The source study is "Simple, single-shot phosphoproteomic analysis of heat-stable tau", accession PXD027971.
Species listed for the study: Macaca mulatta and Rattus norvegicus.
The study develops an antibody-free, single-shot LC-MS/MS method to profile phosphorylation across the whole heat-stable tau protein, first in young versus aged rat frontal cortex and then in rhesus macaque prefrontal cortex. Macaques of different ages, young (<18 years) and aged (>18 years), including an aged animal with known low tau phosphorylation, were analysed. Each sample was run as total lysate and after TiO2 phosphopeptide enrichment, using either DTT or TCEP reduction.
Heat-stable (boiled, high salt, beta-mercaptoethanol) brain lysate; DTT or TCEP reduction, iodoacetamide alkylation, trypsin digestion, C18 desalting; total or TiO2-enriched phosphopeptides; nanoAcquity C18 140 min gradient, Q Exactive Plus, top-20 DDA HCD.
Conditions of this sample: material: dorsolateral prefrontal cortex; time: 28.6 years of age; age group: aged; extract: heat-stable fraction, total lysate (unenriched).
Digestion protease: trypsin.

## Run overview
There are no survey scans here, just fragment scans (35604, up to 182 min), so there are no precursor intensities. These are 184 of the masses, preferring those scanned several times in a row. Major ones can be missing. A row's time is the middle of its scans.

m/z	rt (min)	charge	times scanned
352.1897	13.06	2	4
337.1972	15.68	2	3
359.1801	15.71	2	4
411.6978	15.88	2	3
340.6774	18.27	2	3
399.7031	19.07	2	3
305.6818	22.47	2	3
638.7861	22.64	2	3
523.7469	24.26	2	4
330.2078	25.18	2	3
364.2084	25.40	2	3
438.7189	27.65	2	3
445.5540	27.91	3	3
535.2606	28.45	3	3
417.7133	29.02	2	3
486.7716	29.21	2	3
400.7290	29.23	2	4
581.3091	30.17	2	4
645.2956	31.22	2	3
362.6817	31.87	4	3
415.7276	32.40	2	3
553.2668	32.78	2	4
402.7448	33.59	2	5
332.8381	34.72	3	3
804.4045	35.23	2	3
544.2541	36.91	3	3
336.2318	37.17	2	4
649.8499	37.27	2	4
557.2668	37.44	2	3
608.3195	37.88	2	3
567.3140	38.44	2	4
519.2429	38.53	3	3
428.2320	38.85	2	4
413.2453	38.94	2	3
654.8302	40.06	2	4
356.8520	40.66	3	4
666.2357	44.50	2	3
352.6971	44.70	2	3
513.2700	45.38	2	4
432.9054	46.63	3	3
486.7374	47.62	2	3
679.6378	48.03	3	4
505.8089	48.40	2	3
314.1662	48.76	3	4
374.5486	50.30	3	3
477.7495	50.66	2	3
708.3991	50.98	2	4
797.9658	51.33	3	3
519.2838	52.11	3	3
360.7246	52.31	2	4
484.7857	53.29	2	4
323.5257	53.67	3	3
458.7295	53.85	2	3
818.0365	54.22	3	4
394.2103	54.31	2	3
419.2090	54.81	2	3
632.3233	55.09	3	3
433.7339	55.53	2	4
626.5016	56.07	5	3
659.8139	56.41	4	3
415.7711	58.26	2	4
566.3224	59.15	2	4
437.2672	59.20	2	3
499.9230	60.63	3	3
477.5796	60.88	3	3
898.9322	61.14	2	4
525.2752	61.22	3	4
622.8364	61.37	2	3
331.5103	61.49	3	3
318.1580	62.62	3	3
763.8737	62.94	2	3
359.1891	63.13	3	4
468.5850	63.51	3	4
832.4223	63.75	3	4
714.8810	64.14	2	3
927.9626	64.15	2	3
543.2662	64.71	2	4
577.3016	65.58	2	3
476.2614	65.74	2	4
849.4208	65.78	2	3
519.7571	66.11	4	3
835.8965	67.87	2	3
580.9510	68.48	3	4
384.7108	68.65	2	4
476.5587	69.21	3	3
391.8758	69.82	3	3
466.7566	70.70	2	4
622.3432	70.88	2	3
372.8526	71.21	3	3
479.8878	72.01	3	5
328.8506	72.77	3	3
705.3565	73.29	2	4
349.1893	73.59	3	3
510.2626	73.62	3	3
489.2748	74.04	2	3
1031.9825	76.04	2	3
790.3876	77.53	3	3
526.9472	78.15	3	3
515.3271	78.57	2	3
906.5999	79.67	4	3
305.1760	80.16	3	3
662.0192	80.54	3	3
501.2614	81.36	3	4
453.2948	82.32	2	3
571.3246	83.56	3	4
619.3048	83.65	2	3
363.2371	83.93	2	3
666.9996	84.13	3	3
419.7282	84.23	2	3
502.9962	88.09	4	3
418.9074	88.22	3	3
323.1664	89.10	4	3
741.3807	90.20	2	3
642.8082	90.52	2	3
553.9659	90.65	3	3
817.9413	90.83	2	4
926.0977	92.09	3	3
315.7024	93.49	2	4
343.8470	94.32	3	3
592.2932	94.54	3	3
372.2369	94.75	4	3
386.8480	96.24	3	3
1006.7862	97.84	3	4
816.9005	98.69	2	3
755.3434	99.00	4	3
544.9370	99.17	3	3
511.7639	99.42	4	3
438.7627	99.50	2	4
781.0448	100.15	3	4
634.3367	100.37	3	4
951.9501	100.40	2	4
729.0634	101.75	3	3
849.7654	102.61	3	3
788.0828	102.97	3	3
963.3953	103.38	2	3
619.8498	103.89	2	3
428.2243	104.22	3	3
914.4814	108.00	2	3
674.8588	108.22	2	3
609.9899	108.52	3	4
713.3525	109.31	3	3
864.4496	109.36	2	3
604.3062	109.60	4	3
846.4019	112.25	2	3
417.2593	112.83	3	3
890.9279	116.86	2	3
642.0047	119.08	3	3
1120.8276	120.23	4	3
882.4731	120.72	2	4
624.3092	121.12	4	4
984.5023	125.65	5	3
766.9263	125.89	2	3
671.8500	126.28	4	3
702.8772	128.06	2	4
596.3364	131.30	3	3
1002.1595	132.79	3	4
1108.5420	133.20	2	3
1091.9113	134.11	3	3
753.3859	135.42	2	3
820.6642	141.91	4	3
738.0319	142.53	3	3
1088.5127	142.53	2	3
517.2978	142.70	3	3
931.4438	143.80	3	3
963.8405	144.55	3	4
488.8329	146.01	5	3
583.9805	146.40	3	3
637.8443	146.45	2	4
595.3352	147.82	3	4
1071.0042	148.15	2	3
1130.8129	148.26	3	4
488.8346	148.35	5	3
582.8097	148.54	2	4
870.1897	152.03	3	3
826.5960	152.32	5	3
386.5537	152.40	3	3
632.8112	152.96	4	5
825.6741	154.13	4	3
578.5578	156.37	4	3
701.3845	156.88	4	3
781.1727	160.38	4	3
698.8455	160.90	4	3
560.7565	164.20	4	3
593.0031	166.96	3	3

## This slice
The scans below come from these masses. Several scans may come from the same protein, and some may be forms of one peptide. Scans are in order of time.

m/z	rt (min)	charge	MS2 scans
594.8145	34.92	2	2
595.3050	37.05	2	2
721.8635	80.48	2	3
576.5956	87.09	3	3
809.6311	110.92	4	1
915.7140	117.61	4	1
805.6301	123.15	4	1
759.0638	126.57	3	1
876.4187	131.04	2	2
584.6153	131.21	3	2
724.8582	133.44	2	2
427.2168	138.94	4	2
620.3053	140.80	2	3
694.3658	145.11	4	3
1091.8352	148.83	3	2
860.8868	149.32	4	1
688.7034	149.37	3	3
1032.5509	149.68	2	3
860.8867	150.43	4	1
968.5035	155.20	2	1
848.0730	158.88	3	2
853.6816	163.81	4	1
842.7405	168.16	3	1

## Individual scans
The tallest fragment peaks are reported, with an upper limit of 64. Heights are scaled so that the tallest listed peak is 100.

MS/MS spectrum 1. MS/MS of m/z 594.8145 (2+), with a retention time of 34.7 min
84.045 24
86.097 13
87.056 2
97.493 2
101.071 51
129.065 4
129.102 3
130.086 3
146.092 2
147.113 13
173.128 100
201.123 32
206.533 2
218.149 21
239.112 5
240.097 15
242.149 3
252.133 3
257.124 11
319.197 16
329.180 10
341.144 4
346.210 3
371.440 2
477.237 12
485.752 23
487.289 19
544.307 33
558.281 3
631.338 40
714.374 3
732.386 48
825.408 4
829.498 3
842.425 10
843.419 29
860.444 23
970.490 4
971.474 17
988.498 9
Labelled peaks: 84.045 -> imm(Q-NH3), 86.097 -> imm(L/I), 101.071 -> imm(Q), 129.102 -> y1-H2O, 130.086 -> y1-NH3, 147.113 -> y1, 173.128 -> a2, 201.123 -> b2, 218.149 -> y2, 242.149 -> LQ internal, 257.124 -> QQ internal, 319.197 -> y3, 329.180 -> b3, 485.752 -> y10-H2O++, 487.289 -> y5, 544.307 -> y6, 558.281 -> b5, 631.338 -> y7, 714.374 -> y8-H2O, 732.386 -> y8, 842.425 -> y9-H2O, 843.419 -> y9-NH3, 860.444 -> y9, 970.490 -> y10-H2O, 971.474 -> b10, 988.498 -> y10
Likeliest peptide: SLQQTSGPATAK - 99%
Protein: Microtubule-associated protein (MAP2, F6Y384)

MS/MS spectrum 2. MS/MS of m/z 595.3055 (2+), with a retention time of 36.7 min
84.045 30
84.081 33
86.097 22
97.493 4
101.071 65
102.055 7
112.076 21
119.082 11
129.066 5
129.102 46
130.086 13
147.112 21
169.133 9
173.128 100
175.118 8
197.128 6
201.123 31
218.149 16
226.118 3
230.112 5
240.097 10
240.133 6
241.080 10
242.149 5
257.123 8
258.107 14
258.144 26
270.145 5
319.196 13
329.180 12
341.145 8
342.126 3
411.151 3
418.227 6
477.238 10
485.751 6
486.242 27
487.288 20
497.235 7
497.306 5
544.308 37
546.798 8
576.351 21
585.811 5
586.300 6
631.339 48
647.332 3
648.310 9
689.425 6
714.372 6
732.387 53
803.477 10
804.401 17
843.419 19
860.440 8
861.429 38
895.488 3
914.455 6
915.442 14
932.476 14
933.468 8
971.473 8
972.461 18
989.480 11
Compared with scan 1, this peptide measures about 0.98 Da heavier. Recurring here: scan 1's b3, y1, y2, y3, y5, y6, y7 and y8. Shifted by that mass: that scan's b10 to 972.461, y9 to 861.429, y10 to 989.480.
Labelled peaks: 84.045 -> imm(Q-NH3), 84.081 -> imm(K-NH3), 86.097 -> imm(L/I), 101.071 -> imm(Q), 129.102 -> y1-H2O, 130.086 -> y1-NH3, 147.112 -> y1, 173.128 -> a2, 201.123 -> b2, 218.149 -> y2, 226.118 -> GPA internal, 230.112 -> QQ[+0.9840]-CO internal, 242.149 -> LQ internal, 258.107 -> QQ[+0.9840] internal, 270.145 -> PAT internal, 319.196 -> y3, 329.180 -> b3, 486.242 -> y10-H2O++, 487.288 -> y5, 544.308 -> y6, 586.300 -> parent-H2O++, 631.339 -> y7, 714.372 -> y8-H2O, 732.387 -> y8, 843.419 -> y9-H2O, 861.429 -> y9, 971.473 -> y10-H2O, 972.461 -> b10, 989.480 -> y10
Likeliest peptide: SLQQ[+0.9840]TSGPATAK - 98%
Protein: Microtubule-associated protein (MAP2, F6Y384)

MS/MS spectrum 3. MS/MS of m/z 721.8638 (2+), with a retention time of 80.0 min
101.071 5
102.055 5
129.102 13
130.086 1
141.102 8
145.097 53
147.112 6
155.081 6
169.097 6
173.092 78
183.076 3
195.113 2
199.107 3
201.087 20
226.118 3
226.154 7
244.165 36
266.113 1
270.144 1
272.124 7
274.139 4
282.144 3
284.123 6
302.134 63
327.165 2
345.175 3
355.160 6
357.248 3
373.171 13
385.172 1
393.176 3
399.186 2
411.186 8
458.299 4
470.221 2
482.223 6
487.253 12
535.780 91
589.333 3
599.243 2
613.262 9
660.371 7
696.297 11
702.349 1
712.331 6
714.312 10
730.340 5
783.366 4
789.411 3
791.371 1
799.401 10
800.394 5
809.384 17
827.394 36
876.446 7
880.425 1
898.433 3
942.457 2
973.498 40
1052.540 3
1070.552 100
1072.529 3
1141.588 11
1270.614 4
Labelled peaks: 102.055 -> imm(E), 129.102 -> y1-H2O, 130.086 -> y1-NH3, 141.102 -> AP-CO internal, 145.097 -> a2, 147.112 -> y1, 155.081 -> b2-H2O, 169.097 -> AP internal, 173.092 -> b2, 183.076 -> AE-H2O internal, 195.113 -> PP internal, 201.087 -> AE internal, 226.154 -> y2-H2O, 244.165 -> y2, 272.124 -> AEA internal, 274.139 -> a3, 282.144 -> PPS internal, 284.123 -> b3-H2O, 302.134 -> b3, 345.175 -> a4, 355.160 -> b4-H2O, 357.248 -> y3, 373.171 -> b4, 385.172 -> PSEA internal, 411.186 -> PPSE internal, 458.299 -> y4, 470.221 -> b5, 482.223 -> PPSEA internal, 487.253 -> y9++, 535.780 -> y10++, 589.333 -> y5, 613.262 -> PPSEAM internal, 660.371 -> y6, 789.411 -> y7, 876.446 -> y8, 973.498 -> y9, 1052.540 -> y10-H2O, 1070.552 -> y10, 1141.588 -> y11
Likeliest peptide: TAEAPPSEAMTLPK - 99%
Protein: Microtubule-associated protein (MAP2, F6Y384)

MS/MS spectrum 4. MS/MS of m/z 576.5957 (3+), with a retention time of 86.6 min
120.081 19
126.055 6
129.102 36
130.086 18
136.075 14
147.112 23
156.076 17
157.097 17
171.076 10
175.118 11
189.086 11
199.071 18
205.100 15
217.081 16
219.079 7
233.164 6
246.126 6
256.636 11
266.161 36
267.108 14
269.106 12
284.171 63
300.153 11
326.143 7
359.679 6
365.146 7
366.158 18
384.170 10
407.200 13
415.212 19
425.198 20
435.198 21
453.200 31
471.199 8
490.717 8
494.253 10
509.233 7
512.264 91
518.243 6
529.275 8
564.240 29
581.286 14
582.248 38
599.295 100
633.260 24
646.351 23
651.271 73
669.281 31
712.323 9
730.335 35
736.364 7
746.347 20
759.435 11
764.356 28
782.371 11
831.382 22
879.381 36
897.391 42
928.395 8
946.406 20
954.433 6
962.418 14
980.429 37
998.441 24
Labelled peaks: 129.102 -> y1-H2O, 130.086 -> y1-NH3, 147.112 -> y1, 189.086 -> a2, 199.071 -> b2-H2O, 217.081 -> b2, 219.079 -> MS internal, 256.636 -> y4++, 266.161 -> y2-H2O, 267.108 -> HE internal, 269.106 -> MH internal, 284.171 -> y2, 300.153 -> y5++, 326.143 -> b6-H2O++, 366.158 -> PMH internal, 415.212 -> y3, 435.198 -> b4-H2O, 490.717 -> b9-H2O++, 494.253 -> y4-H2O, 512.264 -> y4, 564.240 -> b5-H2O, 581.286 -> y5-H2O, 582.248 -> b5, 599.295 -> y5, 651.271 -> b6-H2O, 669.281 -> b6, 712.323 -> y6-H2O, 730.335 -> y6, 764.356 -> b7-H2O, 782.371 -> b7, 831.382 -> y7, 879.381 -> b8-H2O, 897.391 -> b8, 928.395 -> y8-H2O, 946.406 -> y8, 980.429 -> b9-H2O, 998.441 -> b9
Likeliest peptide: ESVHESIDTMSPMHK - 99%
Protein: Microtubule-associated protein (MAP2, F6Y384)

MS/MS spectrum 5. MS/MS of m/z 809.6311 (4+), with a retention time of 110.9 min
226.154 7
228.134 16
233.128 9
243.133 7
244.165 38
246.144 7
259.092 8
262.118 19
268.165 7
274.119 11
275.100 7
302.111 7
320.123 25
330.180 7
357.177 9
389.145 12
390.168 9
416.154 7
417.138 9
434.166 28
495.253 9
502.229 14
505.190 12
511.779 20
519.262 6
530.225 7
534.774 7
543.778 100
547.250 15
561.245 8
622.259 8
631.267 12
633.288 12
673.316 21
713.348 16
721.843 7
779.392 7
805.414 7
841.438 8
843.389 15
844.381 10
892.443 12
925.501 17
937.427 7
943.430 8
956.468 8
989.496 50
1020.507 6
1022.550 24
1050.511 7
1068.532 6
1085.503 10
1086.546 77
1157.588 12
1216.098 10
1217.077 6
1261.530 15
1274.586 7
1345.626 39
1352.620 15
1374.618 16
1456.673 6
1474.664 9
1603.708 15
Labelled peaks: 226.154 -> y2-H2O, 228.134 -> NI internal, 243.133 -> IE internal, 244.165 -> y2, 259.092 -> EE internal, 262.118 -> FN internal, 302.111 -> b3-H2O, 320.123 -> b3, 357.177 -> NIE internal, 390.168 -> EPY internal, 416.154 -> b4-H2O, 417.138 -> b4-NH3, 434.166 -> b4, 495.253 -> y9++, 505.190 -> PYED internal, 511.779 -> y10-CH4SO++, 530.225 -> b5-NH3, 534.774 -> y10-H2O++, 543.778 -> y10++, 547.250 -> b5, 633.288 -> PYEDK internal, 805.414 -> y7, 892.443 -> y8, 925.501 -> y9-CH4SO, 989.496 -> y9, 1022.550 -> y10-CH4SO, 1068.532 -> y10-H2O, 1086.546 -> y10, 1157.588 -> y11, 1216.098 -> y22++
Likeliest peptide: DGFNIEEPYEDKPDKTAEAPPSEAM[+15.9949]TLPK - 90%
Protein: Microtubule-associated protein (MAP2, F6Y384)

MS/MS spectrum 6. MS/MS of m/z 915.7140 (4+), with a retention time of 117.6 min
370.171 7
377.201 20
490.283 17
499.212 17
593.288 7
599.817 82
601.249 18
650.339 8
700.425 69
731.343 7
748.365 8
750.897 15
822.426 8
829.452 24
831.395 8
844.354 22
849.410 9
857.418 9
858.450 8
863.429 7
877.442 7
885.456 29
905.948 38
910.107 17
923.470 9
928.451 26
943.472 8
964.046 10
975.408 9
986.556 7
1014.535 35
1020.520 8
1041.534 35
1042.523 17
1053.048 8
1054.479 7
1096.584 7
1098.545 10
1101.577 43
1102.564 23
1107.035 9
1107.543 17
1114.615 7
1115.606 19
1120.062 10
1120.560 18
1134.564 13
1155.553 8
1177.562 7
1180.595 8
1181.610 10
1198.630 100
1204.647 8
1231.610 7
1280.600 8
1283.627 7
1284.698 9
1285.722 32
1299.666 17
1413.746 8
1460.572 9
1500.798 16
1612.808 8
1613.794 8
Labelled peaks: 370.171 -> PSGQ internal, 377.201 -> y3, 490.283 -> y4, 499.212 -> PSGQE internal, 599.817 -> y11++, 650.339 -> y12++, 700.425 -> y6, 748.365 -> b13-H2O++, 829.452 -> y7, 857.418 -> b7, 928.451 -> b8, 1014.535 -> y9, 1020.520 -> y27+++, 1041.534 -> b9, 1098.545 -> b19-NH3++, 1101.577 -> y10, 1107.035 -> b19++, 1107.543 -> b19++ isotope, 1180.595 -> b20++, 1181.610 -> y11-NH3, 1198.630 -> y11, 1283.627 -> b11, 1299.666 -> y12, 1612.808 -> b14
Likeliest peptide: VLEEEKEAINQETVQQKDTFTPSGQEPILTEK selected as M+1 - 75%
Protein: Microtubule-associated protein (MAP2, F6Y384), if the peptide is right

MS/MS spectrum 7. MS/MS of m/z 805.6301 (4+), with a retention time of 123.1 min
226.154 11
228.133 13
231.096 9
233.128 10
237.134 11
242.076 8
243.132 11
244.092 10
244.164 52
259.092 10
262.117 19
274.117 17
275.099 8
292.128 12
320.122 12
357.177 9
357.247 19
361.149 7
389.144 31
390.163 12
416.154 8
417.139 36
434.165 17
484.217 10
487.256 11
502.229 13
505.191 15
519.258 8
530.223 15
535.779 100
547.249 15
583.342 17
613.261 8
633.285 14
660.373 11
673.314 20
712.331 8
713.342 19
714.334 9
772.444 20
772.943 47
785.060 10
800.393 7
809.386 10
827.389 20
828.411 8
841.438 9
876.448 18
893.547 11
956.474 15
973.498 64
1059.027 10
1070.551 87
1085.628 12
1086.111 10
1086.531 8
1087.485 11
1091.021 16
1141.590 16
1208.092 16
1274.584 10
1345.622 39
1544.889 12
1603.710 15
Compared with scan 5, the neutral mass is about 16.00 Da lighter. The peaks in common include that scan's b3, b4, b5 and y2. Shifted by that mass, divided by the ion's charge: scan 5's y8 to 876.448, y9 to 973.498, y9++ to 487.256, y10 to 1070.551, y10++ to 535.779.
Labelled peaks: 226.154 -> y2-H2O, 228.133 -> NI internal, 231.096 -> EE-CO internal, 243.132 -> IE internal, 244.164 -> y2, 259.092 -> EE internal, 262.117 -> FN internal, 292.128 -> a3, 320.122 -> b3, 357.177 -> NIE internal, 357.247 -> y3, 390.163 -> EPY internal, 416.154 -> b4-H2O, 417.139 -> b4-NH3, 434.165 -> b4, 487.256 -> y9++, 505.191 -> PYED internal, 519.258 -> a5, 530.223 -> b5-NH3, 535.779 -> y10++, 547.249 -> b5, 613.261 -> PPSEAM internal, 633.285 -> PYEDK internal, 660.373 -> y6, 713.342 -> y14-NH3++, 876.448 -> y8, 956.474 -> y9-NH3, 973.498 -> y9, 1070.551 -> y10, 1141.590 -> y11, 1208.092 -> y22++
Likeliest peptide: DGFNIEEPYEDKPDKTAEAPPSEAMTLPK - 90%
Protein: Microtubule-associated protein (MAP2, F6Y384)

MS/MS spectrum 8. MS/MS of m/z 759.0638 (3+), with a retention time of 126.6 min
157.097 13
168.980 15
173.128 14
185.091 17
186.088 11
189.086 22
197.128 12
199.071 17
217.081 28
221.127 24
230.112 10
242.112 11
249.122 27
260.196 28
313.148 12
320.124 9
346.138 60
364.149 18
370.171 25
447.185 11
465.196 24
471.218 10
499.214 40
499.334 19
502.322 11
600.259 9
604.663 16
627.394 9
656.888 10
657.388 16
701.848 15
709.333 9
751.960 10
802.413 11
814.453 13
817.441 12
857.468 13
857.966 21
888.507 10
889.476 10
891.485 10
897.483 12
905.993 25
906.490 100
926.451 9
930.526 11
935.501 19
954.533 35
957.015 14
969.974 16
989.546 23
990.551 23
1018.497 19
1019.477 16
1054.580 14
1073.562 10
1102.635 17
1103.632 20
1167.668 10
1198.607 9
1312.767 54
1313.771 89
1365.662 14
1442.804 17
Labelled peaks: 189.086 -> a2, 199.071 -> b2-H2O, 217.081 -> b2, 242.112 -> PSG internal, 260.196 -> y2, 346.138 -> b3-H2O, 364.149 -> b3, 370.171 -> PSGQ internal, 447.185 -> b4-H2O, 465.196 -> b4, 499.214 -> PSGQE internal, 502.322 -> y4, 656.888 -> y11++, 657.388 -> y11++ isotope, 857.468 -> y15++, 857.966 -> y15++ isotope, 888.507 -> y7, 897.483 -> y16-NH3++, 905.993 -> y16++, 989.546 -> y8, 990.551 -> y8 isotope, 1102.635 -> y9, 1103.632 -> y9 isotope, 1312.767 -> y11
Likeliest peptide: DTFTPSGQEPILTEKELELK - 99%
Protein: Microtubule-associated protein (MAP2, F6Y384)

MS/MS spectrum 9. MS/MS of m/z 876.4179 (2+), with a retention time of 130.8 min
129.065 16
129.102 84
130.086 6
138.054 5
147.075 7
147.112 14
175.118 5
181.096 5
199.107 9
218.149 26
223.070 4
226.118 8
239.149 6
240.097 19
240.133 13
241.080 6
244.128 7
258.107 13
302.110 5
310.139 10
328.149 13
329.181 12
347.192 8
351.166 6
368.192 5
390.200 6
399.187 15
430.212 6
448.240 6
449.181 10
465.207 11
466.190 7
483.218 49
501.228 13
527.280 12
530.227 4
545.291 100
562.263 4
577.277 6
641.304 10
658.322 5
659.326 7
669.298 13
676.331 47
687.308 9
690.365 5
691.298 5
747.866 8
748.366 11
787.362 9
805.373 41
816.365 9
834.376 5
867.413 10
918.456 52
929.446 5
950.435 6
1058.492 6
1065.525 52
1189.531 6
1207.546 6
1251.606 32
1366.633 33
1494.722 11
Labelled peaks: 129.102 -> y1-H2O, 130.086 -> y1-NH3, 147.112 -> y1, 181.096 -> PT-H2O internal, 199.107 -> PT internal, 218.149 -> y2, 240.097 -> b2-H2O, 241.080 -> b2-NH3, 244.128 -> KD internal, 258.107 -> b2, 310.139 -> PTE-H2O internal, 328.149 -> PTE internal, 329.181 -> y3-H2O, 347.192 -> y3, 368.192 -> b3-H2O, 390.200 -> FIE internal, 399.187 -> PTEA internal, 448.240 -> y4, 449.181 -> DWF internal, 483.218 -> b4-H2O, 501.228 -> b4, 527.280 -> y5-H2O, 545.291 -> y5, 562.263 -> DWFI internal, 577.277 -> KDWF internal, 658.322 -> y6-H2O, 669.298 -> b5-H2O, 676.331 -> y6, 687.308 -> b5, 747.866 -> y12++, 748.366 -> y12++ isotope, 787.362 -> y7-H2O, 805.373 -> y7, 816.365 -> b6-H2O, 834.376 -> b6, 867.413 -> parent-H2O++, 918.456 -> y8, 929.446 -> b7-H2O, 1058.492 -> b8-H2O, 1065.525 -> y9, 1189.531 -> b9-H2O, 1207.546 -> b9, 1251.606 -> y10, 1366.633 -> y11, 1494.722 -> y12
Likeliest peptide: EQKDWFIEMPTEAK - 99%
Protein: Microtubule-associated protein (MAP2, F6Y384)

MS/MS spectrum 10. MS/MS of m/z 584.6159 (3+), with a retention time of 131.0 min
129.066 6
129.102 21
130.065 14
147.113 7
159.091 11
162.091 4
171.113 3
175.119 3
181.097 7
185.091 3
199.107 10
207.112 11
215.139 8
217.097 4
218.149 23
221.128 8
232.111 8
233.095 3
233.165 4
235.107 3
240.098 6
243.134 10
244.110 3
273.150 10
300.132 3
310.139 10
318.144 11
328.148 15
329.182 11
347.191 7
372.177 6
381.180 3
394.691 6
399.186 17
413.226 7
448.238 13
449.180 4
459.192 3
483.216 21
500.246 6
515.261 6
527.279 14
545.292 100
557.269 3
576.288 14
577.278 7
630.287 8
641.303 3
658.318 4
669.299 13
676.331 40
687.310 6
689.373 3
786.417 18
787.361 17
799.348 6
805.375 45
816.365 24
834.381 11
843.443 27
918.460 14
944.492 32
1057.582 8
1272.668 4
The same neutral mass as scan 9, at another charge and at about the same time. Shared peaks include scan 9's y1, y2, y3, y4, y5, y6, y7 and y8.
Labelled peaks: 129.102 -> y1-H2O, 147.113 -> y1, 159.091 -> imm(W), 171.113 -> PT-CO internal, 181.097 -> PT-H2O internal, 185.091 -> b3-NH3++, 199.107 -> PT internal, 215.139 -> IE-CO internal, 218.149 -> y2, 240.098 -> b2-H2O, 243.134 -> IE internal, 273.150 -> y5++, 310.139 -> PTE-H2O internal, 328.148 -> PTE internal, 329.182 -> y3-H2O, 347.191 -> y3, 399.186 -> PTEA internal, 448.238 -> y4, 449.180 -> DWF internal, 459.192 -> EMPT internal, 483.216 -> b4-H2O, 527.279 -> y5-H2O, 545.292 -> y5, 577.278 -> KDWF internal, 658.318 -> y6-H2O, 669.299 -> b5-H2O, 676.331 -> y6, 687.310 -> b5, 787.361 -> y7-H2O, 805.375 -> y7, 816.365 -> b6-H2O, 834.381 -> b6, 918.460 -> y8
Likeliest peptide: EQKDWFIEMPTEAK - 99%
Protein: Microtubule-associated protein (MAP2, F6Y384)

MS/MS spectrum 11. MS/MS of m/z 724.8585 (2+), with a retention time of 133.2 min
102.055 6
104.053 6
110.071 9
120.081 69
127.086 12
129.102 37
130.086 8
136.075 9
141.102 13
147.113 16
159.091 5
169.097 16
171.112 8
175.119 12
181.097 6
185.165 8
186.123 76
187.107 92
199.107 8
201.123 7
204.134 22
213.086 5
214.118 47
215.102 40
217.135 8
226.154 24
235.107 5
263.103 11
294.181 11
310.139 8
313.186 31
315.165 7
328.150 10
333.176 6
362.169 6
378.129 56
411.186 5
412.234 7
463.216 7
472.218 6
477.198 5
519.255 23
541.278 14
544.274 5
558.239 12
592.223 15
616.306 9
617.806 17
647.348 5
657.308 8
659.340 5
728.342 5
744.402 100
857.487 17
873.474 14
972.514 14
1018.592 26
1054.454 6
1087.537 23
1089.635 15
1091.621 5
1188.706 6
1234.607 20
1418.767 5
Labelled peaks: 102.055 -> imm(E), 120.081 -> imm(F), 129.102 -> y1-H2O, 130.086 -> y1-NH3, 147.113 -> y1, 159.091 -> imm(W), 186.123 -> y2-H2O, 187.107 -> a2, 204.134 -> y2, 215.102 -> b2, 226.154 -> PK internal, 235.107 -> FD-CO internal, 263.103 -> FD internal, 315.165 -> y3-H2O, 333.176 -> y3, 362.169 -> b3, 378.129 -> FDD internal, 412.234 -> PKW internal, 477.198 -> b4, 519.255 -> y4, 541.278 -> PKWE internal, 544.274 -> y9++, 592.223 -> b5, 617.806 -> y10++, 647.348 -> y5, 744.402 -> y6, 857.487 -> y7, 972.514 -> y8, 1087.537 -> y9, 1234.607 -> y10
Likeliest peptide: DVFDDIPKWEGK - 99%
Protein: Microtubule-associated protein (MAP2, F6Y384)

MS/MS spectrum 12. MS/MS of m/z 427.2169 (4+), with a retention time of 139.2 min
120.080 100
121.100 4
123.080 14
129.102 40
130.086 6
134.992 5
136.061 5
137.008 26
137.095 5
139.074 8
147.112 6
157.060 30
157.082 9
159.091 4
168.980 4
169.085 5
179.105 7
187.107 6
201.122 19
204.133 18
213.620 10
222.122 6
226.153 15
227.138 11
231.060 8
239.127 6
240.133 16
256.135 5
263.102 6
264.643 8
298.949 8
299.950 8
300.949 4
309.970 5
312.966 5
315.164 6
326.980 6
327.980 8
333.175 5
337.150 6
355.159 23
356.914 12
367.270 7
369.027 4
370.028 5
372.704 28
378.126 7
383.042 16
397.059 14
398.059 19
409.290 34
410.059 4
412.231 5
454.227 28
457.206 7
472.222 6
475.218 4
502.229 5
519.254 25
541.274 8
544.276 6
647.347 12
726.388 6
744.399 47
Against scan 11, this peptide measures about 257.14 Da heavier. Shared peaks include scan 11's y1, y2, y3, y4, y5, y6 and y9++.
Labelled peaks: 120.080 -> imm(F), 129.102 -> y1-H2O, 130.086 -> y1-NH3, 147.112 -> y1, 159.091 -> imm(W), 187.107 -> y2-NH3, 204.133 -> y2, 226.153 -> PK internal, 231.060 -> DD internal, 240.133 -> b2-H2O, 263.102 -> FD internal, 315.164 -> y3-H2O, 333.175 -> y3, 355.159 -> b3-H2O, 372.704 -> y6++, 378.126 -> FDD internal, 412.231 -> PKW internal, 454.227 -> b4-H2O, 502.229 -> y4-NH3, 519.254 -> y4, 541.274 -> PKWE internal, 544.276 -> y9++, 647.347 -> y5, 726.388 -> y6-H2O, 744.399 -> y6
Likeliest peptide: EKDVFDDIPKWEGK - 99%
Protein: Microtubule-associated protein (MAP2, F6Y384)

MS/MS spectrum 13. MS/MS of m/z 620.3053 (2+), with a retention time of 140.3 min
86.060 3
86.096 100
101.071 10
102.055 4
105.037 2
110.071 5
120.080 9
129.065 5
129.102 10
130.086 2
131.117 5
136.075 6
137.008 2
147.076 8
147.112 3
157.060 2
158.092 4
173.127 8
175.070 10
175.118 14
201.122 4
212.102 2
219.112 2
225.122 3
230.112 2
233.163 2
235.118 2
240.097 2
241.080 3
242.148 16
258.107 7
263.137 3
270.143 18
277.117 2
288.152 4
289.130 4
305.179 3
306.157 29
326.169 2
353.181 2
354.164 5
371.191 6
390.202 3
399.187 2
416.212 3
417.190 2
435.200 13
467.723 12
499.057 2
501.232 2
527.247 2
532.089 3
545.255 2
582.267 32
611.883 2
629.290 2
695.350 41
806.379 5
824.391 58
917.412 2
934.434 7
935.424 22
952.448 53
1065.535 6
Labelled peaks: 86.096 -> imm(L/I), 101.071 -> imm(Q), 102.055 -> imm(E), 120.080 -> imm(F), 147.076 -> a2, 157.060 -> b2-H2O, 158.092 -> y1-NH3, 173.127 -> SI-CO internal, 175.070 -> b2, 175.118 -> y1, 201.122 -> SI internal, 230.112 -> QE-CO internal, 240.097 -> QE-H2O internal, 242.148 -> IQ internal, 258.107 -> QE internal, 270.143 -> b3-H2O, 277.117 -> FE internal, 288.152 -> b3, 289.130 -> y2-NH3, 306.157 -> y2, 353.181 -> IQE-H2O internal, 371.191 -> IQE internal, 390.202 -> ELF internal, 399.187 -> b4-NH3, 416.212 -> b4, 417.190 -> y3-H2O, 435.200 -> y3, 467.723 -> y7-H2O++, 527.247 -> b5-H2O, 545.255 -> b5, 582.267 -> y4, 695.350 -> y5, 806.379 -> y6-H2O, 824.391 -> y6, 917.412 -> b8-NH3, 935.424 -> y7-NH3, 952.448 -> y7, 1065.535 -> y8
Likeliest peptide: SSIQELFEMR - 99%
Protein: Microtubule-associated protein (MAP2, F6Y384)

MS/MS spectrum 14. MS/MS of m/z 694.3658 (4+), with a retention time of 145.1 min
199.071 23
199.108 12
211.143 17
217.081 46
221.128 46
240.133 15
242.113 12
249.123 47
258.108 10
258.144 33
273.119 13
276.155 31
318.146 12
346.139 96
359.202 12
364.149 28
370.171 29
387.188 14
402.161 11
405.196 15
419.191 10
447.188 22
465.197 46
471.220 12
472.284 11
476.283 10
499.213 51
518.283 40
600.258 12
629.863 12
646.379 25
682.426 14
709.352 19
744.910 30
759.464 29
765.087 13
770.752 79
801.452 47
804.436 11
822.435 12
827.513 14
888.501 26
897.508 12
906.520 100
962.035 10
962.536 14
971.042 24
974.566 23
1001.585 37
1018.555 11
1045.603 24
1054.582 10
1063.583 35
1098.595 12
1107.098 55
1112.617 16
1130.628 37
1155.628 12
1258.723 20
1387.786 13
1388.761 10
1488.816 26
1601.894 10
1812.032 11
Against scan 8, the neutral mass is about 499.26 Da heavier. Recurring here: scan 8's b2, b3 and b4. Moved by the same mass: that scan's y2 to 759.464 (y6 here), y4 to 1001.585 (y8 here), y8 to 1488.816 (y12 here), y9 to 1601.894 (y13 here), y11 to 1812.032 (y15 here).
Labelled peaks: 199.071 -> b2-H2O, 199.108 -> TP internal, 211.143 -> PI internal, 217.081 -> b2, 221.128 -> TF-CO internal, 242.113 -> PSG internal, 249.123 -> TF internal, 258.108 -> QE internal, 258.144 -> y2-H2O, 273.119 -> SGQ internal, 276.155 -> y2, 346.139 -> b3-H2O, 364.149 -> b3, 370.171 -> PSGQ internal, 387.188 -> y3-H2O, 402.161 -> SGQE internal, 405.196 -> y3, 447.188 -> b4-H2O, 465.197 -> b4, 499.213 -> PSGQE internal, 518.283 -> y4, 629.863 -> y10++, 646.379 -> y5, 744.910 -> y12++, 759.464 -> y6, 770.752 -> y20+++, 801.452 -> y13++, 804.436 -> y21+++, 888.501 -> y7, 897.508 -> y15-H2O++, 906.520 -> y15++, 962.035 -> y16-H2O++, 962.536 -> y16-NH3++, 971.042 -> y16++, 1001.585 -> y8, 1054.582 -> y18-H2O++, 1063.583 -> y18++, 1098.595 -> y19-NH3++, 1107.098 -> y19++, 1112.617 -> y9-H2O, 1130.628 -> y9, 1155.628 -> y20++, 1258.723 -> y10, 1488.816 -> y12, 1601.894 -> y13, 1812.032 -> y15
Likeliest peptide: DTFTPSGQEPILTEKELELKLEEK - 99%
Protein: Microtubule-associated protein (MAP2, F6Y384)

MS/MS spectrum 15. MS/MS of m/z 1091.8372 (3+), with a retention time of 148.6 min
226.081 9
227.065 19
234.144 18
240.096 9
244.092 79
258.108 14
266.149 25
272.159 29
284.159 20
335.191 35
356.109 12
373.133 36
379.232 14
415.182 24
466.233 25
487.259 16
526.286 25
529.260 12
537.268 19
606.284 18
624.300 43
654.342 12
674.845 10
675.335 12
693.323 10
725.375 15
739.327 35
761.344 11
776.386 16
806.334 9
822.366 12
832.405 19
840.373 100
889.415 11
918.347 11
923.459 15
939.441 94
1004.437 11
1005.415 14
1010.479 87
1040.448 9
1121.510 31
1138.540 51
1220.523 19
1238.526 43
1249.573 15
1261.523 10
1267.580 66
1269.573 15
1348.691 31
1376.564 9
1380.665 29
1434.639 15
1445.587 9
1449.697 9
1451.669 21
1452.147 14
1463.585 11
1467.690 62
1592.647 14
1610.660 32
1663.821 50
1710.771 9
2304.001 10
Labelled peaks: 226.081 -> b2-H2O, 227.065 -> b2-NH3, 234.144 -> y2, 240.096 -> QE-H2O internal, 244.092 -> b2, 258.108 -> QE internal, 266.149 -> PVS-H2O internal, 272.159 -> AVT internal, 284.159 -> PVS internal, 335.191 -> y3, 356.109 -> b3-NH3, 373.133 -> b3, 415.182 -> PTTD internal, 466.233 -> y4, 526.286 -> PVSLE internal, 537.268 -> y5, 606.284 -> y6-H2O, 624.300 -> y6, 654.342 -> PVSLEQ internal, 739.327 -> y7, 822.366 -> y8-H2O, 832.405 -> y16++, 840.373 -> y8, 918.347 -> b8, 939.441 -> y9, 1010.479 -> y10, 1121.510 -> y11-NH3, 1138.540 -> y11, 1249.573 -> y12-H2O, 1261.523 -> b11, 1267.580 -> y12, 1376.564 -> b12, 1380.665 -> y13, 1445.587 -> b13-H2O, 1463.585 -> b13, 1467.690 -> y14, 1592.647 -> b14-H2O, 1610.660 -> b14, 1663.821 -> y16
Likeliest peptide: DQEPTTDMSKQDSFPVSLEQAVTDSAMTSK - 90%
Protein: Microtubule-associated protein (MAP2, F6Y384)

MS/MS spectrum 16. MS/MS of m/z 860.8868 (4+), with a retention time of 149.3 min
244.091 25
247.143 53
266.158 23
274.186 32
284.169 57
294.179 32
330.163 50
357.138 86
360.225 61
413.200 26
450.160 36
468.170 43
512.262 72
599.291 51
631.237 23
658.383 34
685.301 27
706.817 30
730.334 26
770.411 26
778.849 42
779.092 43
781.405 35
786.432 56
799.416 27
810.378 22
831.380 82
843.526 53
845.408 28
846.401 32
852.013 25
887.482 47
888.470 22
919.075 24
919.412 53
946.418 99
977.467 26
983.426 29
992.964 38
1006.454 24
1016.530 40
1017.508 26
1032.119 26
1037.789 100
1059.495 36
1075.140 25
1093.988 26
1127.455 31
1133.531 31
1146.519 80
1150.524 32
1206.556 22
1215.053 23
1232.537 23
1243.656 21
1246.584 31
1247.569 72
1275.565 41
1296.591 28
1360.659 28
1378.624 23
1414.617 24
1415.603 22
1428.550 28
Against scan 4, this peptide measures about 1712.75 Da heavier. Recurring here: scan 4's y2, y4, y5, y6, y7 and y8.
Labelled peaks: 266.158 -> y2-H2O, 284.169 -> y2, 330.163 -> b3, 357.138 -> PGSD internal, 512.262 -> y4, 599.291 -> y5, 706.817 -> y12++, 730.334 -> y6, 810.378 -> y21+++, 831.380 -> y7, 919.075 -> y23+++, 919.412 -> y23+++ isotope, 946.418 -> y8, 992.964 -> y17++, 1006.454 -> b18-NH3++, 1037.789 -> y27+++, 1059.495 -> y9, 1093.988 -> y19++, 1146.519 -> y10, 1150.524 -> y20++, 1206.556 -> y21-NH3++, 1215.053 -> y21++, 1275.565 -> y11, 1296.591 -> y22++
Likeliest peptide: SIEPGSDYYELSDTRESVHESIDTMSPMHK - 99%
Protein: Microtubule-associated protein (MAP2, F6Y384)

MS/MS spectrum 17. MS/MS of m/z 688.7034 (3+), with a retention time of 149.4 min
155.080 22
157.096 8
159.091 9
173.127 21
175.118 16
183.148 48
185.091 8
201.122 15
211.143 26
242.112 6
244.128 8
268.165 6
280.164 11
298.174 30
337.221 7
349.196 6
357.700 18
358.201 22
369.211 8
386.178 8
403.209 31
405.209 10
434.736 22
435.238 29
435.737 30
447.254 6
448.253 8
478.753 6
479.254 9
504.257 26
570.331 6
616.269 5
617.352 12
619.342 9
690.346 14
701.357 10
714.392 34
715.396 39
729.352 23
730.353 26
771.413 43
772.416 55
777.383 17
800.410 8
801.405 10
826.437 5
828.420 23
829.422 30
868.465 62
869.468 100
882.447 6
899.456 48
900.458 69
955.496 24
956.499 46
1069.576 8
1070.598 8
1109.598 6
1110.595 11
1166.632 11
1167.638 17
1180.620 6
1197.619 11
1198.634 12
Labelled peaks: 159.091 -> imm(W), 175.118 -> y1, 242.112 -> SPG internal, 244.128 -> b2, 268.165 -> VAP internal, 280.164 -> PIS-H2O internal, 298.174 -> PIS internal, 357.700 -> y6++, 369.211 -> APIS internal, 403.209 -> y3, 434.736 -> y8++, 504.257 -> y4, 616.269 -> b5, 701.357 -> a6, 714.392 -> y6, 729.352 -> b6, 771.413 -> y7, 828.420 -> b7, 868.465 -> y8, 899.456 -> b8, 955.496 -> y9, 1109.598 -> b10
Likeliest peptide: KDEWGLVAPISPGPLTPMR - 99%
Protein: Microtubule-associated protein (MAP2, F6Y384)

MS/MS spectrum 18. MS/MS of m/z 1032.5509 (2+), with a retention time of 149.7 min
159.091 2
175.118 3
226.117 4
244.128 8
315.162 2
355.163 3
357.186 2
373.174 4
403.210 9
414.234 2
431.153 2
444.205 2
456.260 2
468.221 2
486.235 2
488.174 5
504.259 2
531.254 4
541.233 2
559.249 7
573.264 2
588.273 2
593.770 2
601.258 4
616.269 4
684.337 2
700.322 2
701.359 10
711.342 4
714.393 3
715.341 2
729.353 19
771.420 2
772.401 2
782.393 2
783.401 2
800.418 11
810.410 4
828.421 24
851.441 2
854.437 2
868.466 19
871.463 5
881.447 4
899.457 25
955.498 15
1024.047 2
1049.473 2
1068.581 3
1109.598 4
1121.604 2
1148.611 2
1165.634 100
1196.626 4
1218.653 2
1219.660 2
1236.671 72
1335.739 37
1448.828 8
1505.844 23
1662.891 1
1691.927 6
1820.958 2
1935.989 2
Same neutral mass as scan 17, at another charge and at about the same time. The peaks in common include that scan's b10, y1, y3, y4, y6, y7, y8 and y9.
Labelled peaks: 159.091 -> imm(W), 175.118 -> y1, 226.117 -> b2-H2O, 244.128 -> b2, 355.163 -> b3-H2O, 373.174 -> b3, 403.210 -> y3, 431.153 -> DEW internal, 456.260 -> WGLV internal, 486.235 -> EWGL internal, 488.174 -> DEWG internal, 504.259 -> y4, 531.254 -> a4, 541.233 -> b4-H2O, 559.249 -> b4, 588.273 -> a5, 616.269 -> b5, 701.359 -> a6, 711.342 -> b6-H2O, 714.393 -> y6, 729.353 -> b6, 771.420 -> y7, 772.401 -> b15-NH3++, 810.410 -> b7-H2O, 828.421 -> b7, 851.441 -> y8-NH3, 868.466 -> y8, 871.463 -> b17-NH3++, 881.447 -> b8-H2O, 899.457 -> b8, 955.498 -> y9, 1068.581 -> y10, 1109.598 -> b10, 1148.611 -> y11-NH3, 1165.634 -> y11, 1196.626 -> b11, 1218.653 -> y12-H2O, 1219.660 -> y12-H2O isotope, 1236.671 -> y12, 1335.739 -> y13, 1448.828 -> y14, 1505.844 -> y15, 1691.927 -> y16, 1820.958 -> y17, 1935.989 -> y18
Likeliest peptide: KDEWGLVAPISPGPLTPMR - 99%
Protein: Microtubule-associated protein (MAP2, F6Y384)

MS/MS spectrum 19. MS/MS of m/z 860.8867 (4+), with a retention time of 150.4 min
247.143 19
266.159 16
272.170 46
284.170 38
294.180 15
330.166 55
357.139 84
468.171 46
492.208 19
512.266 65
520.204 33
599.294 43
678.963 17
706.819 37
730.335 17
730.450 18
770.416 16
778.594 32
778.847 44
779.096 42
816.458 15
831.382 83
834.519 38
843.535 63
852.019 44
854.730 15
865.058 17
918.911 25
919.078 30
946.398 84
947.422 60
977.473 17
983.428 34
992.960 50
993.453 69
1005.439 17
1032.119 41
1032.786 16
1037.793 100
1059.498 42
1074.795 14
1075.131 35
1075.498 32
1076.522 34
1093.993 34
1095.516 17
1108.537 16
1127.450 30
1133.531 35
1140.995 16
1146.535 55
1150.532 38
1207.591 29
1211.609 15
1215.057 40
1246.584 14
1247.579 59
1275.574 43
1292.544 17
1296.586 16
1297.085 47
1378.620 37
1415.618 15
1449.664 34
Same precursor as scan 16. Shared peaks include scan 16's y12++, y17++, y19++, y20++, y21++, y22++, y23+++ and y27+++.
Labelled peaks: 266.159 -> y2-H2O, 284.170 -> y2, 330.166 -> b3, 357.139 -> PGSD internal, 512.266 -> y4, 520.204 -> PGSDY internal, 599.294 -> y5, 706.819 -> y12++, 730.335 -> y6, 778.594 -> y27++++, 778.847 -> y27++++ isotope, 779.096 -> y27++++ 2nd isotope, 831.382 -> y7, 919.078 -> y23+++, 946.398 -> y8, 992.960 -> y17++, 993.453 -> y17++ isotope, 1005.439 -> y26+++, 1037.793 -> y27+++, 1059.498 -> y9, 1093.993 -> y19++, 1146.535 -> y10, 1150.532 -> y20++, 1215.057 -> y21++, 1275.574 -> y11, 1296.586 -> y22++, 1297.085 -> y22++ isotope
Likeliest peptide: SIEPGSDYYELSDTRESVHESIDTMSPMHK - 99%
Protein: Microtubule-associated protein (MAP2, F6Y384)

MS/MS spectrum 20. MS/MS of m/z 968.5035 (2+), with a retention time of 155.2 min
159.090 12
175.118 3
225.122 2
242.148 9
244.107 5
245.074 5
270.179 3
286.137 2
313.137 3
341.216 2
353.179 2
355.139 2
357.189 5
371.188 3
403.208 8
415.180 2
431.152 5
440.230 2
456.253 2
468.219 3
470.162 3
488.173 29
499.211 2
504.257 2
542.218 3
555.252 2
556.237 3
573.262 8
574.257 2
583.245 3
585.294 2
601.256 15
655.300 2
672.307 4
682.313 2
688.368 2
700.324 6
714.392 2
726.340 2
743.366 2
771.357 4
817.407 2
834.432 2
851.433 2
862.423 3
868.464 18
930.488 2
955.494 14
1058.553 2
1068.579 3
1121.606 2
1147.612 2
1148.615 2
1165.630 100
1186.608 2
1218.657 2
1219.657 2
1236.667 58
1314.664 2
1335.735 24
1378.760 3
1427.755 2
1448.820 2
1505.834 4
Relative to scan 18, the neutral mass is about 128.09 Da lighter. Recurring here: that scan's y8, y9, y10, y11, y12, y13, y14 and y15. Moved by the same mass: that scan's b3 to 245.074 (b2 here), b4 to 431.152 (b3 here), b5 to 488.173 (b4 here), b6 to 601.256 (b5 here), b7 to 700.324 (b6 here).
Labelled peaks: 159.090 -> imm(W), 175.118 -> y1, 244.107 -> WG internal, 245.074 -> b2, 270.179 -> GLV internal, 341.216 -> GLVA internal, 357.189 -> WGL internal, 403.208 -> y3, 431.152 -> b3, 470.162 -> b4-H2O, 488.173 -> b4, 504.257 -> y4, 573.262 -> a5, 583.245 -> b5-H2O, 601.256 -> b5, 682.313 -> b6-H2O, 700.324 -> b6, 714.392 -> y6, 743.366 -> a7, 771.357 -> b7, 851.433 -> y8-NH3, 868.464 -> y8, 955.494 -> y9, 1068.579 -> y10, 1147.612 -> y11-H2O, 1148.615 -> y11-H2O isotope, 1165.630 -> y11, 1218.657 -> y12-H2O, 1219.657 -> y12-H2O isotope, 1236.667 -> y12, 1335.735 -> y13, 1448.820 -> y14, 1505.834 -> y15
Likeliest peptide: DEWGLVAPISPGPLTPMR - 99%
Protein: Microtubule-associated protein (MAP2, F6Y384)
Probably co-isolated: LQLEQIQQLQQQLQQQLEEQKQR, charge 3, m/z 969.19; its peaks: 242.148 -> b2, 688.368 -> y5, 817.407 -> y6, 930.488 -> y7, 1058.553 -> y8, 1186.608 -> y9, 1314.664 -> y10, 1427.755 -> y11

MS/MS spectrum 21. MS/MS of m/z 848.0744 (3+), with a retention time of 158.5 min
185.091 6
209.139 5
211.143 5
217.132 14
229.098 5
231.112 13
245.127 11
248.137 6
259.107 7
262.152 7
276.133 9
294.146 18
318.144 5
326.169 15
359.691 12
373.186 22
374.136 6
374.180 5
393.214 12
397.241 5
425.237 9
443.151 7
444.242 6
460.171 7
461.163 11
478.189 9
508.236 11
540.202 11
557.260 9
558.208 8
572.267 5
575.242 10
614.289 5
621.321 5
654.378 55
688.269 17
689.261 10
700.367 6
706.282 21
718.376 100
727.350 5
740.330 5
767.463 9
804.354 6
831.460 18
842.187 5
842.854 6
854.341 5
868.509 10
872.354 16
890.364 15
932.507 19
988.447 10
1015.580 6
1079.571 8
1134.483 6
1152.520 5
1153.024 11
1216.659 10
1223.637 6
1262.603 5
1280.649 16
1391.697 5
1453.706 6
Labelled peaks: 185.091 -> SP internal, 211.143 -> LP internal, 217.132 -> PF-CO internal, 229.098 -> PM internal, 245.127 -> PF internal, 248.137 -> a2, 259.107 -> b2-NH3, 276.133 -> b2, 294.146 -> y2, 326.169 -> PLD internal, 359.691 -> y6++, 373.186 -> PFQ internal, 374.136 -> b3-NH3, 393.214 -> y3, 425.237 -> PLDV internal, 444.242 -> y4-CH4SO, 461.163 -> b4-NH3, 478.189 -> b4, 508.236 -> y4, 572.267 -> PLDVM[+15.9949] internal, 575.242 -> b5, 614.289 -> PSPFQG internal, 621.321 -> y5, 654.378 -> y6-CH4SO, 688.269 -> b6-H2O, 689.261 -> b6-NH3, 700.367 -> y6-H2O, 706.282 -> b6, 718.376 -> y6, 767.463 -> y7-CH4SO, 831.460 -> y7, 868.509 -> y8-CH4SO, 872.354 -> b8-H2O, 890.364 -> b8, 932.507 -> y8, 1015.580 -> y9-CH4SO, 1079.571 -> y9, 1134.483 -> b10, 1223.637 -> y11, 1280.649 -> y12
Likeliest peptide: QFDSPMPSPFQGGSFTLPLDVM[+15.9949]K - 99%
Protein: Microtubule-associated protein (MAP2, F6Y384)

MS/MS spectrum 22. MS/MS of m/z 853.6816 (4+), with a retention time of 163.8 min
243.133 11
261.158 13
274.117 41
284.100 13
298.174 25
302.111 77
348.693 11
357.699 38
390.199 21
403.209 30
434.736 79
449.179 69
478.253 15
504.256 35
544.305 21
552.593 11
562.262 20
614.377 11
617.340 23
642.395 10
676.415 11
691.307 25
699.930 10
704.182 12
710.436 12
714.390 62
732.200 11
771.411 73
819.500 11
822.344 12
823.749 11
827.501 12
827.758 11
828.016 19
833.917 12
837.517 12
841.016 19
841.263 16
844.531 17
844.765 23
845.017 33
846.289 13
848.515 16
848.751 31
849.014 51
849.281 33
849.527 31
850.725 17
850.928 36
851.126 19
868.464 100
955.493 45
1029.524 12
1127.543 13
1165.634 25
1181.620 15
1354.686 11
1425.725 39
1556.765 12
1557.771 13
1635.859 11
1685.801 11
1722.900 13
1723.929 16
Relative to scan 17, the neutral mass is about 1347.61 Da heavier. Shared peaks include that scan's y3, y4, y6, y6++, y7, y8, y8++ and y9.
Labelled peaks: 243.133 -> IE internal, 261.158 -> FI internal, 274.117 -> a2, 284.100 -> b2-H2O, 298.174 -> PIS internal, 302.111 -> b2, 348.693 -> y6-H2O++, 357.699 -> y6++, 390.199 -> FIE internal, 403.209 -> y3, 434.736 -> y8++, 449.179 -> b3, 478.253 -> y9++, 504.256 -> y4, 562.262 -> b4, 617.340 -> y5, 691.307 -> b5, 714.390 -> y6, 771.411 -> y7, 822.344 -> b6, 848.751 -> b22+++, 868.464 -> y8, 955.493 -> y9, 1165.634 -> y11, 1425.725 -> y26++
Likeliest peptide: DWFIEMPTEAKKDEWGLVAPISPGPLTPMR - 90%
Protein: Microtubule-associated protein (MAP2, F6Y384)

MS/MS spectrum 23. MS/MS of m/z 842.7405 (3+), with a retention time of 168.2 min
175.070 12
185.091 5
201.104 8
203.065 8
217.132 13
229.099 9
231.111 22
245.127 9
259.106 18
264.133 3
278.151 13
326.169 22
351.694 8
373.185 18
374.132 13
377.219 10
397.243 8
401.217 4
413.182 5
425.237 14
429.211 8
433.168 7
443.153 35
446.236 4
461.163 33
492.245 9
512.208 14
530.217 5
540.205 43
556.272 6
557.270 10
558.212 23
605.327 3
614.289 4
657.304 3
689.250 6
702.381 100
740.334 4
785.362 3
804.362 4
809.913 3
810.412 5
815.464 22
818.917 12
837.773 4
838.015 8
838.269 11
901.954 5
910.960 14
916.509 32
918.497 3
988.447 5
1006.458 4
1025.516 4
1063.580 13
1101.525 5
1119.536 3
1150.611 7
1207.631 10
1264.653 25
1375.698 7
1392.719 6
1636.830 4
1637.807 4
Compared with scan 21, the neutral mass is about 16.00 Da lighter. Moved by the same mass: scan 21's y2 to 278.151, y3 to 377.219, y4 to 492.245, y5 to 605.327, y6 to 702.381.
Labelled peaks: 175.070 -> DS-CO internal, 185.091 -> SP internal, 201.104 -> PM-CO internal, 203.065 -> DS internal, 217.132 -> PF-CO internal, 229.099 -> PM internal, 245.127 -> PF internal, 259.106 -> b2-NH3, 278.151 -> y2, 326.169 -> PLD internal, 351.694 -> y6++, 373.185 -> PFQ internal, 374.132 -> b3-NH3, 377.219 -> y3, 413.182 -> SPMP internal, 425.237 -> PLDV internal, 429.211 -> PSPF internal, 461.163 -> b4-NH3, 492.245 -> y4, 556.272 -> PLDVM internal, 557.270 -> PSPFQ internal, 558.212 -> b5-NH3, 605.327 -> y5, 614.289 -> PSPFQG internal, 657.304 -> PMPSPF internal, 689.250 -> b6-NH3, 702.381 -> y6, 809.913 -> y15-H2O++, 810.412 -> y15-NH3++, 815.464 -> y7, 818.917 -> y15++, 901.954 -> y17-H2O++, 910.960 -> y17++, 916.509 -> y8, 1063.580 -> y9, 1150.611 -> y10, 1207.631 -> y11, 1264.653 -> y12, 1392.719 -> y13, 1636.830 -> y15
Likeliest peptide: QFDSPMPSPFQGGSFTLPLDVMK - 99%
Protein: Microtubule-associated protein (MAP2, F6Y384)

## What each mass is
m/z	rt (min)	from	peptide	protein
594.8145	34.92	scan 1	SLQQTSGPATAK	MAP2
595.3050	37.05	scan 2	SLQQ[+0.9840]TSGPATAK	MAP2
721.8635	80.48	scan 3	TAEAPPSEAMTLPK	MAP2
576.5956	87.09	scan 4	ESVHESIDTMSPMHK	MAP2
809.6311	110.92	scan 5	DGFNIEEPYEDKPDKTAEAPPSEAM[+15.9949]TLPK	MAP2
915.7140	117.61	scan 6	VLEEEKEAINQETVQQKDTFTPSGQEPILTEK selected as M+1 (uncertain)	MAP2, if the peptide is right
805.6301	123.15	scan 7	DGFNIEEPYEDKPDKTAEAPPSEAMTLPK	MAP2
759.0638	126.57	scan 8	DTFTPSGQEPILTEKELELK	MAP2
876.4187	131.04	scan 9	EQKDWFIEMPTEAK	MAP2
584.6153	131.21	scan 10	EQKDWFIEMPTEAK	MAP2
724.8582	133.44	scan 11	DVFDDIPKWEGK	MAP2
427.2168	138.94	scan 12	EKDVFDDIPKWEGK	MAP2
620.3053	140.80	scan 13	SSIQELFEMR	MAP2
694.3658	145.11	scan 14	DTFTPSGQEPILTEKELELKLEEK	MAP2
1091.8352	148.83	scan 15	DQEPTTDMSKQDSFPVSLEQAVTDSAMTSK	MAP2
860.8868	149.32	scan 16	SIEPGSDYYELSDTRESVHESIDTMSPMHK	MAP2
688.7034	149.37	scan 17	KDEWGLVAPISPGPLTPMR	MAP2
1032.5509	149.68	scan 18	KDEWGLVAPISPGPLTPMR	MAP2
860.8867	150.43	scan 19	SIEPGSDYYELSDTRESVHESIDTMSPMHK	MAP2
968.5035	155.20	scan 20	DEWGLVAPISPGPLTPMR	MAP2
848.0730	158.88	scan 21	QFDSPMPSPFQGGSFTLPLDVM[+15.9949]K	MAP2
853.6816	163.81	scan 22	DWFIEMPTEAKKDEWGLVAPISPGPLTPMR	MAP2
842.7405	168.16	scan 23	QFDSPMPSPFQGGSFTLPLDVMK	MAP2

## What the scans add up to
- Scans 1, 2, 3, 4, 5, 7, 8, 9, 10, 11, 12, 13, 14, 15, 16, 17, 18, 19, 20, 21, 22 and 23: 16 peptides of Microtubule-associated protein (MAP2, F6Y384). These scans cover residues 261-330, 352-392, 424-447, 486-515, 531-540 and 585-614 of its 1827 residues. Scan 6 may belong here too.